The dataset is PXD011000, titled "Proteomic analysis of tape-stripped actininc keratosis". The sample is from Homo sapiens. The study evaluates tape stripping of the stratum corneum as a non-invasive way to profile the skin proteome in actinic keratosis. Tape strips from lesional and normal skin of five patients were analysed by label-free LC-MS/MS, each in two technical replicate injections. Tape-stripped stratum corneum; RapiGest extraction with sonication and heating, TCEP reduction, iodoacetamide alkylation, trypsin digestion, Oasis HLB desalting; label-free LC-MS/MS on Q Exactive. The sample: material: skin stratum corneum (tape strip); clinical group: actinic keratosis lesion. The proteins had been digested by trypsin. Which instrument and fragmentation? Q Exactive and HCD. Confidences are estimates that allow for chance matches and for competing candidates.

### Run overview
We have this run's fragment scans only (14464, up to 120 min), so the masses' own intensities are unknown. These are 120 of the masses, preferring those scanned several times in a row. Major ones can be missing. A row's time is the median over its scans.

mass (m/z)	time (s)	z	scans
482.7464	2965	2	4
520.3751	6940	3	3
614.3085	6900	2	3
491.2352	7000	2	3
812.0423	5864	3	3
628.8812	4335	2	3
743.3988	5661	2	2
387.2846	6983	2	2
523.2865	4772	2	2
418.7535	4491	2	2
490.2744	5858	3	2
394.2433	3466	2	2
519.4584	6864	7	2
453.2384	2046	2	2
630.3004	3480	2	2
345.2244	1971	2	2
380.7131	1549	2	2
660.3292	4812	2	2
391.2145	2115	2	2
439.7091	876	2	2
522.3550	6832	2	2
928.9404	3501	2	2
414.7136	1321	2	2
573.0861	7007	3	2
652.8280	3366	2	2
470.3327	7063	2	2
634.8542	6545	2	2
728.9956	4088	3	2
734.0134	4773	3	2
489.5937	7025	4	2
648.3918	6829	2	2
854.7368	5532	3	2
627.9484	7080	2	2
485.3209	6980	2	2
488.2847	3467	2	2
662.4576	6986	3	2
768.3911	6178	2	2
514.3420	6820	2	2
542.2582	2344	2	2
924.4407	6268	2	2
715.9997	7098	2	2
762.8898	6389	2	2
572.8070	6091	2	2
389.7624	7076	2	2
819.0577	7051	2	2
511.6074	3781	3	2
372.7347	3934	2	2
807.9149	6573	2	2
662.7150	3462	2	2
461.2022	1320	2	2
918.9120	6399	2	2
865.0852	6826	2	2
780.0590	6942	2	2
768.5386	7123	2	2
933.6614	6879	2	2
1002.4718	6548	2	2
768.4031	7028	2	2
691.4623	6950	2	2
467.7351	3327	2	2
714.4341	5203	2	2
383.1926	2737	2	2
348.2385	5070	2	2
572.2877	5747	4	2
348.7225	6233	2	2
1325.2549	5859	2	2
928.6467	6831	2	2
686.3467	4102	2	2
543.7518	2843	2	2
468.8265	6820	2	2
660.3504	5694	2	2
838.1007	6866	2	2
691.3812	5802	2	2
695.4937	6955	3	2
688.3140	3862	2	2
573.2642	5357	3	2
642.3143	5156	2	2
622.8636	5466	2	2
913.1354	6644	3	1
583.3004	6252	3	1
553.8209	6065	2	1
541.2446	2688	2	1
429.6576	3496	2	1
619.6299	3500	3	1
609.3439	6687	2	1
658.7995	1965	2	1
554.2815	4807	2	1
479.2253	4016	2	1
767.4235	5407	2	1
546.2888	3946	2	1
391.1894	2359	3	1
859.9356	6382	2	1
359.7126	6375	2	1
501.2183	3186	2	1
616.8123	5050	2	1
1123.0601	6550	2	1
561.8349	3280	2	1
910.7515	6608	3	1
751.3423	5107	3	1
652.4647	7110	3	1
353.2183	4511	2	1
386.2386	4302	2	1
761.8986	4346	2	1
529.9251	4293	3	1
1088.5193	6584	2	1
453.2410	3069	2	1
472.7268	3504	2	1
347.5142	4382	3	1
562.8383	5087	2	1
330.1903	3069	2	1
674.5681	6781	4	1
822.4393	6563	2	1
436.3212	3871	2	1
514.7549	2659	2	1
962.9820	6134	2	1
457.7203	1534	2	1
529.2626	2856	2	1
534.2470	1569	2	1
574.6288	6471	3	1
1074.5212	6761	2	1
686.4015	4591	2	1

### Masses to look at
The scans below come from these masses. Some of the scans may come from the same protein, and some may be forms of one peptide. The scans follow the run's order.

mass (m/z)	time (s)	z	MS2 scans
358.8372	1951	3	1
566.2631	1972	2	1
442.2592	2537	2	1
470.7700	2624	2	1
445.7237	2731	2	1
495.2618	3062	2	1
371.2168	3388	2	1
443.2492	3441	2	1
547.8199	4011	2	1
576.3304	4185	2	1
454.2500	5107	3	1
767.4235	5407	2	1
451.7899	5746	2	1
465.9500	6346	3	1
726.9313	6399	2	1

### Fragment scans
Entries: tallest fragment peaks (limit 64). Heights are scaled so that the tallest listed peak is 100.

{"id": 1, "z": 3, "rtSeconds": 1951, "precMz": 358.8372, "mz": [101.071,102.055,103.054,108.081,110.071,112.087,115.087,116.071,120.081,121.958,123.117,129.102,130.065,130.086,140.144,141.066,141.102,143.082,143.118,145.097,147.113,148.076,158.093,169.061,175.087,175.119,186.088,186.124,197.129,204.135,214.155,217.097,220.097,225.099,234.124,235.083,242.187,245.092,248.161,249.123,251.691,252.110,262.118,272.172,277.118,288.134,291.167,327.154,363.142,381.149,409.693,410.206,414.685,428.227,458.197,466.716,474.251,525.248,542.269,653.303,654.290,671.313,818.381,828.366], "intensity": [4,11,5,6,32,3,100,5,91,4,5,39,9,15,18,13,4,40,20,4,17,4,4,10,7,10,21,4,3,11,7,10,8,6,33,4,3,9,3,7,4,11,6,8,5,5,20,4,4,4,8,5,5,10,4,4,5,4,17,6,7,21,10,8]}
Peak labels: 147.113 (y1 +K) | 204.135 (y2 +G) | 291.167 (y3 +S) | 428.227 (y4 +H) | 542.269 (y5 +N) | 671.313 (y6 +E) | 818.381 (y7 +F) | 409.693 (y7++) | 466.716 (y8++ +N) | 143.082 (b2 +AA) | 129.102 (y1-H2O) | 130.086 (y1-NH3) | 186.124 (y2-H2O) | 525.248 (y5-NH3) | 653.303 (y6-H2O) | 654.290 (y6-NH3) | 327.154 (y6-H2O++) | 115.087 (a2) | 158.093 (int AN-CO) | 186.088 (int AN) | 225.099 (int HS) | 234.124 (int NF-CO) | 249.123 (int FE-CO) | 252.110 (int NH) | 262.118 (int NF) | 277.118 (int FE) | 363.142 (int ENH-H2O) | 381.149 (int ENH) | 102.055 (Imm-E) | 110.071 (Imm-H) | 120.081 (Imm-F)
Likeliest peptide: AANFENHSGK
Confidence in the match: 99%
Alternative assignments: none in contention
Source protein: Vinculin (VCL, P18206)

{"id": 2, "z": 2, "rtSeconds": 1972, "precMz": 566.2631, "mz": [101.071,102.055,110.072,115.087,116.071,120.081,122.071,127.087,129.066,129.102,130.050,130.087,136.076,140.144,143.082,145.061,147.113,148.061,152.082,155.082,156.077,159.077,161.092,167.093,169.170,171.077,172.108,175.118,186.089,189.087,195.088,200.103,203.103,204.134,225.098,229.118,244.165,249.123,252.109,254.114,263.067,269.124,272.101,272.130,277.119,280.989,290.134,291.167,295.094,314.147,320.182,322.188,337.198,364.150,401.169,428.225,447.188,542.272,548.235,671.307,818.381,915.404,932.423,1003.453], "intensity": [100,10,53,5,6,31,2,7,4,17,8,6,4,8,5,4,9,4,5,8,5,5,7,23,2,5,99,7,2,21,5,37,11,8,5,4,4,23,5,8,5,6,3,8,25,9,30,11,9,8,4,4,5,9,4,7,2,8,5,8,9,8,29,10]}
Against scan 1, this peptide measures about 57.02 Da heavier. Recurring here: that scan's y1, y2, y3, y4, y5, y6 and y7. Moved by the same mass: scan 1's b2 to 200.103.
Peak labels: 147.113 (y1 +K) | 204.134 (y2 +G) | 291.167 (y3 +S) | 428.225 (y4 +H) | 542.272 (y5 +N) | 671.307 (y6 +E) | 818.381 (y7 +F) | 932.423 (y8 +N) | 1003.453 (y9 +A) | 129.066 (b1 +[Carbamidomethyl]-A) | 200.103 (b2 +A) | 314.147 (b3 +N) | 129.102 (y1-H2O) | 130.087 (y1-NH3) | 915.404 (y8-NH3) | 101.071 (a1) | 172.108 (a2) | 145.061 (int SG) | 186.089 (int AN) | 225.098 (int HS) | 249.123 (int FE-CO) | 252.109 (int NH) | 277.119 (int FE) | 102.055 (Imm-E) | 110.072 (Imm-H) | 120.081 (Imm-F)
Likeliest peptide: [Carbamidomethyl]-AANFENHSGK
Confidence in the match: 75%
Alternative assignments: none in contention
Source protein: Vinculin (VCL, P18206), if the peptide is right

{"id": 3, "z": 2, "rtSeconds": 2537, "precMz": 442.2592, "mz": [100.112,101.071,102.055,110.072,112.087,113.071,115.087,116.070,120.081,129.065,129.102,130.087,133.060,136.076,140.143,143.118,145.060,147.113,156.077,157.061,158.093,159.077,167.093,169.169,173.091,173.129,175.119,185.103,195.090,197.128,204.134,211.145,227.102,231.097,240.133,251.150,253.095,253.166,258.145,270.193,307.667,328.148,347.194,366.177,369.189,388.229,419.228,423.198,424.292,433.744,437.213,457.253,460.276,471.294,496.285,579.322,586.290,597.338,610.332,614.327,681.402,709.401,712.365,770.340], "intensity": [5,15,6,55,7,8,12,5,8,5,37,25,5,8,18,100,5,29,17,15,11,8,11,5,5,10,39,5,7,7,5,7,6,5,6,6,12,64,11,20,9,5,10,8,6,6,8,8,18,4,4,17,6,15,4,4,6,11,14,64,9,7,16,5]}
Peak labels: 175.119 (y1 +R) | 388.229 (y3 +NV) | 614.327 (y5 +PE) | 307.667 (y5++) | 270.193 (b2 +LR) | 496.285 (b4 +PE) | 610.332 (b5 +N) | 709.401 (b6 +V) | 158.093 (y1-NH3) | 253.166 (b2-NH3) | 240.133 (b4-NH3++) | 681.402 (a6) | 433.744 (parent-NH3++) | 102.055 (Imm-E) | 112.087 (Imm-R-NH3)
Likeliest peptide: LRPENVR
Confidence in the match: 65%
Alternative assignments: none in contention
Source protein: Insulin-degrading enzyme (IDE, P14735), if the peptide is right

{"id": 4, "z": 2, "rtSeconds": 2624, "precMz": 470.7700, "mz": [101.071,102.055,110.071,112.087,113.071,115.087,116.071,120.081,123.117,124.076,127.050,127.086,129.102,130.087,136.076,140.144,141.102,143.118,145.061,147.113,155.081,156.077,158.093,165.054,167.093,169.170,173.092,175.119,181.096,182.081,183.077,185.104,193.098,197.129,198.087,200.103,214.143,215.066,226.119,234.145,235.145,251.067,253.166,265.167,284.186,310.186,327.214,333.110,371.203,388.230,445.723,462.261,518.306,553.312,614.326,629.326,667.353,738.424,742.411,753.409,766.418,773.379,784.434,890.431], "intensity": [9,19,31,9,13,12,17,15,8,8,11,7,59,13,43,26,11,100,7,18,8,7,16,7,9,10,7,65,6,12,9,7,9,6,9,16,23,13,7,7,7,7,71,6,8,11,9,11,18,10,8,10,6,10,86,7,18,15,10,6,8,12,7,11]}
Peak labels: no assignments
Likeliest peptide: not identified

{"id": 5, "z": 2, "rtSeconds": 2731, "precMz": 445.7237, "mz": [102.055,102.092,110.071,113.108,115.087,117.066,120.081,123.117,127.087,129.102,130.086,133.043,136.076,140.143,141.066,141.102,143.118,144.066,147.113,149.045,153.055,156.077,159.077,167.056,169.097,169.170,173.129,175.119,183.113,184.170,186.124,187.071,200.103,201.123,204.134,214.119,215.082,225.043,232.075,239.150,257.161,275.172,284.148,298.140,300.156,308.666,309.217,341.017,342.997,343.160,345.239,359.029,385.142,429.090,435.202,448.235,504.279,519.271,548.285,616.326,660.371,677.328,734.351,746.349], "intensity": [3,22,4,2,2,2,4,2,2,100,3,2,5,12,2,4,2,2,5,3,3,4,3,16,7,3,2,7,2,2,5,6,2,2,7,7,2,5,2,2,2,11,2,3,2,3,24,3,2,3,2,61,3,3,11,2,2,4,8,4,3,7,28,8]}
Peak labels: 147.113 (y1 +K) | 204.134 (y2 +G) | 275.172 (y3 +A) | 435.202 (y4 +C[Carbamidomethyl]) | 548.285 (y5 +L) | 677.328 (y6 +E) | 734.351 (y7 +G) | 214.119 (b2 +[Carbamidomethyl]-VG) | 343.160 (b3 +E) | 130.086 (y1-NH3) | 257.161 (y3-H2O) | 129.102 (a1) | 186.124 (a2) | 159.077 (int GE-CO) | 187.071 (int GE) | 232.075 (int C[Carbamidomethyl]A) | 300.156 (int GEL) | 102.055 (Imm-E) | 133.043 (Imm-C(cam))
Likeliest peptide: [Carbamidomethyl]-VGELC[Carbamidomethyl]AGK
Confidence in the match: 90%
Alternative assignments: none in contention
Source protein: Vinculin (VCL, P18206)

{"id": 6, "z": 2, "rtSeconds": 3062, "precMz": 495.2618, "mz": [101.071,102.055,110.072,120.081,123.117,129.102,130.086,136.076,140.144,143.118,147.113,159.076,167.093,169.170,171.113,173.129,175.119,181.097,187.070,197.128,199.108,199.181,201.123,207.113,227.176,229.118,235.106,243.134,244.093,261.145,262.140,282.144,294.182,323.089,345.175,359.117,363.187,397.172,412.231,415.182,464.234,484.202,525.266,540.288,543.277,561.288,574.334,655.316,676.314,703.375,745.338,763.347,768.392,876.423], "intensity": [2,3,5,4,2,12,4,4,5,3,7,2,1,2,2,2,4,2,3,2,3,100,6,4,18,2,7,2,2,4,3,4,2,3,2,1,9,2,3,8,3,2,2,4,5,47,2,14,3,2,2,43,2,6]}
Peak labels: 147.113 (y1 +K) | 262.140 (y2 +D) | 363.187 (y3 +T) | 464.234 (y4 +T) | 561.288 (y5 +P) | 676.314 (y6 +D) | 763.347 (y7 +S) | 876.423 (y8 +I) | 227.176 (b2 +LI) | 129.102 (y1-H2O) | 130.086 (y1-NH3) | 345.175 (y3-H2O) | 543.277 (y5-H2O) | 745.338 (y7-H2O) | 199.181 (a2) | 171.113 (int PT-CO) | 173.129 (int IS-CO) | 181.097 (int PT-H2O) | 199.108 (int PT) | 201.123 (int IS) | 415.182 (int DPTT)
Likeliest peptide: LISDPTTDK
Confidence in the match: 99%
Alternative assignments: none in contention
Source protein: Insulin-degrading enzyme (IDE, P14735)

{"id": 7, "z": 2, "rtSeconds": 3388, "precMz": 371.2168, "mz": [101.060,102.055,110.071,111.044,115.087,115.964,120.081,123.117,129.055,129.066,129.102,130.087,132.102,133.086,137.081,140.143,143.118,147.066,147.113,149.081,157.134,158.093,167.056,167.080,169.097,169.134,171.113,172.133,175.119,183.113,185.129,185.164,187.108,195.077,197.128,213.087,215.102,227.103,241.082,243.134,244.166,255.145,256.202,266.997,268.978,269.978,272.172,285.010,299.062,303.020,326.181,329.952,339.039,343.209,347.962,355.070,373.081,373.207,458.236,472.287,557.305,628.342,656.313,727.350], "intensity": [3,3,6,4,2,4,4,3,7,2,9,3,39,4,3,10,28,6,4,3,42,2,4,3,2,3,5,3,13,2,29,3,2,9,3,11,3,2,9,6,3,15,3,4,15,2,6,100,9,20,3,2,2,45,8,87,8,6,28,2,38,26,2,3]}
Peak labels: 175.119 (y1 +R) | 272.172 (y2 +P) | 343.209 (y3 +A) | 458.236 (y4 +D) | 557.305 (y5 +V) | 628.342 (y6 +A) | 185.129 (b2 +LA) | 158.093 (y1-NH3) | 255.145 (y2-NH3) | 326.181 (y3-NH3) | 157.134 (a2) | 256.202 (a3)
Likeliest peptide: LAVDAPR
Confidence in the match: 99%
Alternative assignments: none in contention
Source protein: Insulin-degrading enzyme (IDE, P14735)

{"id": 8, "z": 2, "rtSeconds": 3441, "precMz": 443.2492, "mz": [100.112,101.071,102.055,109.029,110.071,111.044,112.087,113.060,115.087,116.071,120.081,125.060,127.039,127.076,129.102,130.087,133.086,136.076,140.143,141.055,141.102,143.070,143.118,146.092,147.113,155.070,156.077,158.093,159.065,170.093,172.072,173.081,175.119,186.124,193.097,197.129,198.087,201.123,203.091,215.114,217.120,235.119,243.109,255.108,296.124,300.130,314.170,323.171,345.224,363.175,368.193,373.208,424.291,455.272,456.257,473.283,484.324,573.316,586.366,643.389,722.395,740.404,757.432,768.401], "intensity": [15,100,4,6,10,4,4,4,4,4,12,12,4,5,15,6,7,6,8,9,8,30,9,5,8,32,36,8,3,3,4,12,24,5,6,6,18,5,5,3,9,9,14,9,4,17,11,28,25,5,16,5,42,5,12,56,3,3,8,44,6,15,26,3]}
Peak labels: 175.119 (y1 +R) | 345.224 (y3 +GL) | 473.283 (y4 +Q) | 586.366 (y5 +I) | 643.389 (y6 +G) | 757.432 (y7 +N) | 243.109 (b2 +[Carbamidomethyl]-AN) | 300.130 (b3 +G) | 158.093 (y1-NH3) | 455.272 (y4-H2O) | 456.257 (y4-NH3) | 740.404 (y7-NH3) | 101.071 (a1) | 215.114 (a2) | 172.072 (int NG) | 112.087 (Imm-R-NH3)
Likeliest peptide: [Carbamidomethyl]-ANGIQGLR
Confidence in the match: 90%
Alternative assignments: none in contention
Source protein: Insulin-degrading enzyme (IDE, P14735)

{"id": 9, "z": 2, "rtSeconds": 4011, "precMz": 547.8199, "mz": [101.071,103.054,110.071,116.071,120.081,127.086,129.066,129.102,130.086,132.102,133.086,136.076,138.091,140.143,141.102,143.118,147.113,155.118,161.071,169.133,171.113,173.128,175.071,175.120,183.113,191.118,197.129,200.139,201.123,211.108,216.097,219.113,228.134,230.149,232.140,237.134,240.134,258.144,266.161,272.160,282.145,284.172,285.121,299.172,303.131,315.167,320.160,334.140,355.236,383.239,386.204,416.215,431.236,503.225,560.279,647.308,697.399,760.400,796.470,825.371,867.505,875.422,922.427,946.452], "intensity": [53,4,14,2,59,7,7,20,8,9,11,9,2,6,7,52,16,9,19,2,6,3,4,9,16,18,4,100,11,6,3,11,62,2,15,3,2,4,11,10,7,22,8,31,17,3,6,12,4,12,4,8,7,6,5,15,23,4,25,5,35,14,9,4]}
Peak labels: 147.113 (y1 +K) | 284.172 (y2 +H) | 383.239 (y3 +V) | 697.399 (y6 +SQV) | 796.470 (y7 +V) | 867.505 (y8 +A) | 228.134 (b2 +NL) | 299.172 (b3 +A) | 129.102 (y1-H2O) | 130.086 (y1-NH3) | 266.161 (y2-H2O) | 211.108 (b2-NH3) | 282.145 (b3-NH3) | 200.139 (a2) | 143.118 (int AV-CO) | 171.113 (int AV) | 216.097 (int SQ) | 237.134 (int VH) | 240.134 (int AVS-H2O) | 258.144 (int AVS) | 315.167 (int VSQ) | 386.204 (int AVSQ) | 101.071 (Imm-Q) | 110.071 (Imm-H)
Likeliest peptide: NLAVSQVVHK
Confidence in the match: 99%
Alternative assignments: none in contention
Source protein: Alpha-1-antichymotrypsin (SERPINA3, P01011)

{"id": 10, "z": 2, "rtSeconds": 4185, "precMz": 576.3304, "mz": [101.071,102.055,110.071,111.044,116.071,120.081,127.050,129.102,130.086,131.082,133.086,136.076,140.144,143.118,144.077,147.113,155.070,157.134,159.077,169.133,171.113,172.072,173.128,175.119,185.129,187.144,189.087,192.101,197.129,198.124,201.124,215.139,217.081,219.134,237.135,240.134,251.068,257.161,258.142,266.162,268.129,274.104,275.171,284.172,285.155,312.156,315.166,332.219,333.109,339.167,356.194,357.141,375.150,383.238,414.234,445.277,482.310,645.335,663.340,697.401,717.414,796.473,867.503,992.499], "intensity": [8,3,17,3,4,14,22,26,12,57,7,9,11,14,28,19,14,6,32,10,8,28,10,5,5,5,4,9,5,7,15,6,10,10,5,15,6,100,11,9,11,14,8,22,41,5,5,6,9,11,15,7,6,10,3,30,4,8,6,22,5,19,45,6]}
Relative to scan 9, the neutral mass is about 57.02 Da heavier. The peaks in common include scan 9's y1, y2, y3, y6, y7 and y8. Moved by the same mass: that scan's b2 to 285.155, b3 to 356.194.
Peak labels: 147.113 (y1 +K) | 284.172 (y2 +H) | 383.238 (y3 +V) | 482.310 (y4 +V) | 697.401 (y6 +SQ) | 796.473 (y7 +V) | 867.503 (y8 +A) | 172.072 (b1 +[Carbamidomethyl]-N) | 285.155 (b2 +L) | 356.194 (b3 +A) | 129.102 (y1-H2O) | 130.086 (y1-NH3) | 266.162 (y2-H2O) | 268.129 (b2-NH3) | 339.167 (b3-NH3) | 144.077 (a1) | 257.161 (a2) | 143.118 (int AV-CO) | 157.134 (int LA-CO) | 171.113 (int AV) | 185.129 (int LA) | 237.135 (int VH) | 315.166 (int VSQ) | 414.234 (int VSQV) | 101.071 (Imm-Q) | 110.071 (Imm-H)
Likeliest peptide: [Carbamidomethyl]-NLAVSQVVHK
Confidence in the match: 80%
Alternative assignments: none in contention
Source protein: Alpha-1-antichymotrypsin (SERPINA3, P01011), if the peptide is right

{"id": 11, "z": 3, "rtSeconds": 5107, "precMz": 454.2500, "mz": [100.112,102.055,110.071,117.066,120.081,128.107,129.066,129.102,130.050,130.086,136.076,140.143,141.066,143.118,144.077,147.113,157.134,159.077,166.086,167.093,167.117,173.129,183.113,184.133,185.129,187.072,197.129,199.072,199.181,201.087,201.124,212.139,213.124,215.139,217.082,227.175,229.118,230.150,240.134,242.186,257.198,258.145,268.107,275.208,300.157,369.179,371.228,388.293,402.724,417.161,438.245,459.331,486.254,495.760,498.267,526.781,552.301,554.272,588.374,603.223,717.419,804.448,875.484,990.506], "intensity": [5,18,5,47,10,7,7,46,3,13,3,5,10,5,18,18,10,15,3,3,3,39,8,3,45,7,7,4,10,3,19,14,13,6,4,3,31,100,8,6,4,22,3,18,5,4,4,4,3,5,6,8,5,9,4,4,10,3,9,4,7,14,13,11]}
Peak labels: 147.113 (y1 +K) | 275.208 (y2 +K) | 388.293 (y3 +I) | 459.331 (y4 +A) | 588.374 (y5 +E) | 717.419 (y6 +E) | 804.448 (y7 +S) | 402.724 (y7++) | 875.484 (y8 +A) | 438.245 (y8++) | 990.506 (y9 +D) | 495.760 (y9++) | 552.301 (y10++ +L) | 258.145 (b2 +[Carbamidomethyl]-SL) | 371.228 (b3 +L) | 486.254 (b4 +D) | 129.102 (y1-H2O) | 130.086 (y1-NH3) | 257.198 (y2-H2O) | 240.134 (b2-H2O) | 117.066 (a1) | 230.150 (a2) | 141.066 (int AS-H2O) | 157.134 (int AI-CO) | 159.077 (int AS) | 185.129 (int AI) | 187.072 (int DA) | 199.072 (int SE-H2O) | 199.181 (int LL-CO) | 201.087 (int EA) | 201.124 (int LD-CO) | 217.082 (int SE) | 227.175 (int LL) | 229.118 (int LD) | 242.186 (int IK) | 300.157 (int LDA) | 417.161 (int ASEE) | 102.055 (Imm-E)
Likeliest peptide: [Carbamidomethyl]-SLLDASEEAIKK
Confidence in the match: 70%
Alternative assignments: none in contention
Source protein: Vinculin (VCL, P18206), if the peptide is right

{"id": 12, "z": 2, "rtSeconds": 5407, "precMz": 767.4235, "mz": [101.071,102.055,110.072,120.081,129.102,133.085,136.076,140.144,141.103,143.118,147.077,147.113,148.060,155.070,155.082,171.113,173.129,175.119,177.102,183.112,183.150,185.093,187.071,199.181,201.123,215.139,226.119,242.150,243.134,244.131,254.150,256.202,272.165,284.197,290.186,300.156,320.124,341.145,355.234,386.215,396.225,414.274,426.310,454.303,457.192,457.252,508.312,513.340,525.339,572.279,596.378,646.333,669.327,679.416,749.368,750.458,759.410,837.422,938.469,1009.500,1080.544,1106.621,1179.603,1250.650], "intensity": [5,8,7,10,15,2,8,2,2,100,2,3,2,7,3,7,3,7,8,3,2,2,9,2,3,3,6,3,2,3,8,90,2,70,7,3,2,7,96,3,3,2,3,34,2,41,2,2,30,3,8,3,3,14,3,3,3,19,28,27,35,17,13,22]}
Peak labels: 175.119 (y1 +R) | 386.215 (y3 +PN) | 457.252 (y4 +A) | 572.279 (y5 +D) | 669.327 (y6 +P) | 837.422 (y8 +AP) | 938.469 (y9 +T) | 1009.500 (y10 +A) | 1080.544 (y11 +A) | 1179.603 (y12 +V) | 1250.650 (y13 +A) | 171.113 (b1 +[Carbamidomethyl]-L) | 284.197 (b2 +L) | 355.234 (b3 +A) | 454.303 (b4 +V) | 525.339 (b5 +A) | 596.378 (b6 +A) | 679.416 (b7-H2O) | 750.458 (b8-H2O) | 143.118 (a1) | 256.202 (a2) | 426.310 (a4) | 187.071 (int DA) | 226.119 (int AAT-H2O) | 242.150 (int AVA) | 244.131 (int AAT)
Likeliest peptide: [Carbamidomethyl]-LLAVAATAPPDAPNR
Confidence in the match: 90%
Alternative assignments: none in contention
Source protein: Vinculin (VCL, P18206)

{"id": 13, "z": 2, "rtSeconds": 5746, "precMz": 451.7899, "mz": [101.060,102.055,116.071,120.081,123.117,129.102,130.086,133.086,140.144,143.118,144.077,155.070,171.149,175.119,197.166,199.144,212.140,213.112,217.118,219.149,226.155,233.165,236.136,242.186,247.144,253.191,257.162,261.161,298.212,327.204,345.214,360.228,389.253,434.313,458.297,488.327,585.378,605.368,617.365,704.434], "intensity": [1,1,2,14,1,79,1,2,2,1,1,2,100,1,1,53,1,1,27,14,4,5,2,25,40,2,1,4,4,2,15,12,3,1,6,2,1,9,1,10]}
Peak labels: 217.118 (y2 +PT) | 345.214 (y3 +K) | 458.297 (y4 +I) | 605.368 (y5 +F) | 704.434 (y6 +V) | 199.144 (b2 +VV) | 298.212 (b3 +V) | 102.055 (y1-H2O) | 327.204 (y3-H2O) | 171.149 (a2) | 219.149 (int VF-CO) | 226.155 (int KP) | 233.165 (int FI-CO) | 242.186 (int IK) | 247.144 (int VF) | 261.161 (int FI) | 360.228 (int VFI) | 389.253 (int FIK) | 488.327 (int VFIK) | 120.081 (Imm-F)
Likeliest peptide: VVVFIKPT
Confidence in the match: 99%
Alternative assignments: none in contention
Source protein: Glutaredoxin-1 (GLRX, P35754)

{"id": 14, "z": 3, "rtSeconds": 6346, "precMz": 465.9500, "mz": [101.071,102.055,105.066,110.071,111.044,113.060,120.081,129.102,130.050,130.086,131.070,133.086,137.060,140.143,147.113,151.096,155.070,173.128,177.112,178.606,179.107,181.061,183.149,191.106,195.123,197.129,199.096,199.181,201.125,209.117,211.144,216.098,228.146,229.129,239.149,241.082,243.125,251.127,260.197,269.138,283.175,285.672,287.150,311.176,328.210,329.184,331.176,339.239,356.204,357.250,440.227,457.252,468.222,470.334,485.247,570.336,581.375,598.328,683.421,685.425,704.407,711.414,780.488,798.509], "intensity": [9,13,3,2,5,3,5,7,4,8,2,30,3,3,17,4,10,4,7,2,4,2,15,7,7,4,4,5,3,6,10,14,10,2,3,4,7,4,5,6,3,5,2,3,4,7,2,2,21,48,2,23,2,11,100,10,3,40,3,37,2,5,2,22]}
Peak labels: 147.113 (y1 +K) | 260.197 (y2 +I) | 357.250 (y3 +P) | 470.334 (y4 +L) | 685.425 (y6 +SQ) | 798.509 (y7 +L) | 228.146 (b2 +RA) | 356.204 (b3 +Q) | 178.606 (b3++) | 485.247 (b4 +E) | 243.125 (b4++) | 598.328 (b5 +I) | 711.414 (b6 +L) | 129.102 (y1-H2O) | 130.086 (y1-NH3) | 339.239 (y3-H2O) | 468.222 (b4-NH3) | 328.210 (a3) | 457.252 (a4) | 570.336 (a5) | 683.421 (a6) | 173.128 (int LS-CO) | 183.149 (int LP-CO) | 201.125 (int LS) | 211.144 (int LP) | 216.098 (int SQ) | 329.184 (int LSQ) | 101.071 (Imm-Q) | 102.055 (Imm-E)
Likeliest peptide: RAQEILSQLPIK
Confidence in the match: 99%
Alternative assignments: none in contention
Source protein: Glutaredoxin-1 (GLRX, P35754)

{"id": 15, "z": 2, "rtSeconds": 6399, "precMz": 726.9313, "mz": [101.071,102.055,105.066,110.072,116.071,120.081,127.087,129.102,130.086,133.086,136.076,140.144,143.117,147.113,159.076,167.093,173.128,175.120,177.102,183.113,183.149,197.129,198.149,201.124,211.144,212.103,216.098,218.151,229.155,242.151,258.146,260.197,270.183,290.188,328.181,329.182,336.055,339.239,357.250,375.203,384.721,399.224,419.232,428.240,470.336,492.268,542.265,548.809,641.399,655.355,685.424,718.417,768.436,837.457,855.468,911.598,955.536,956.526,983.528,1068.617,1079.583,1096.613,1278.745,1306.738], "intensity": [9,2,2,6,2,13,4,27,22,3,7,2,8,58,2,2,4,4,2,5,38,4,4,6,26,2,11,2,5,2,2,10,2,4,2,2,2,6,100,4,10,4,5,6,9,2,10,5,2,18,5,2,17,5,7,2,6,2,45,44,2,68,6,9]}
Peak labels: 147.113 (y1 +K) | 260.197 (y2 +I) | 357.250 (y3 +P) | 470.336 (y4 +L) | 685.424 (y6 +SQ) | 911.598 (y8 +IL) | 542.265 (b4) | 655.355 (b5 +I) | 768.436 (b6 +L) | 384.721 (b6++) | 855.468 (b7 +S) | 428.240 (b7++) | 983.528 (b8 +Q) | 492.268 (b8++) | 1096.613 (b9 +L) | 548.809 (b9++) | 1306.738 (b11 +PI) | 129.102 (y1-H2O) | 130.086 (y1-NH3) | 339.239 (y3-H2O) | 1278.745 (y11-H2O) | 837.457 (b7-H2O) | 419.232 (b7-H2O++) | 1079.583 (b9-NH3) | 955.536 (a8) | 1068.617 (a9) | 718.417 (parent-NH3++) | 173.128 (int LS-CO) | 183.113 (int LS-H2O) | 183.149 (int LP-CO) | 201.124 (int LS) | 211.144 (int LP) | 216.098 (int SQ) | 242.151 (int QL) | 329.182 (int LSQ) | 101.071 (Imm-Q)
Likeliest peptide: RAQE[Carbamidomethyl]ILSQLPIK
Confidence in the match: 50%
Alternative assignments: none in contention
Source protein: Glutaredoxin-1 (GLRX, P35754), if the peptide is right

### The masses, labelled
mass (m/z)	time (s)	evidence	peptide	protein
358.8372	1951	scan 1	AANFENHSGK	VCL
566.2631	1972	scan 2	[Carbamidomethyl]-AANFENHSGK (uncertain)	VCL, if the peptide is right
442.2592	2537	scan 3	LRPENVR (uncertain)	IDE, if the peptide is right
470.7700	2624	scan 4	unknown	-
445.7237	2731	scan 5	[Carbamidomethyl]-VGELC[Carbamidomethyl]AGK	VCL
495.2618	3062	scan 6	LISDPTTDK	IDE
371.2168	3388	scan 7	LAVDAPR	IDE
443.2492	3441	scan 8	[Carbamidomethyl]-ANGIQGLR	IDE
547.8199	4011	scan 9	NLAVSQVVHK	SERPINA3
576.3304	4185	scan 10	[Carbamidomethyl]-NLAVSQVVHK (uncertain)	SERPINA3, if the peptide is right
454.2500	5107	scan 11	[Carbamidomethyl]-SLLDASEEAIKK (uncertain)	VCL, if the peptide is right
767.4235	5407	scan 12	[Carbamidomethyl]-LLAVAATAPPDAPNR	VCL
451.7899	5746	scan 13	VVVFIKPT	GLRX
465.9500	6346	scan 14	RAQEILSQLPIK	GLRX
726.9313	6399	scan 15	RAQE[Carbamidomethyl]ILSQLPIK (only a guess)	GLRX, if the peptide is right

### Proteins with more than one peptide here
- Scans 1, 5 and 12: 3 peptides of Vinculin (VCL, P18206). These scans cover residues 309-316, 608-622 and 630-639 of its 1134 residues. Scans 2 and 11 may belong here too.
- Scans 6, 7 and 8: 3 peptides of Insulin-degrading enzyme (IDE, P14735). These scans cover residues 77-85, 840-847 and 944-950 of its 1019 residues. Scan 3 may belong here too.
- Scans 13 and 14: 2 peptides of Glutaredoxin-1 (GLRX, P35754). These scans cover residues 15-22 and 28-39 of its 106 residues. Scan 15 may belong here too.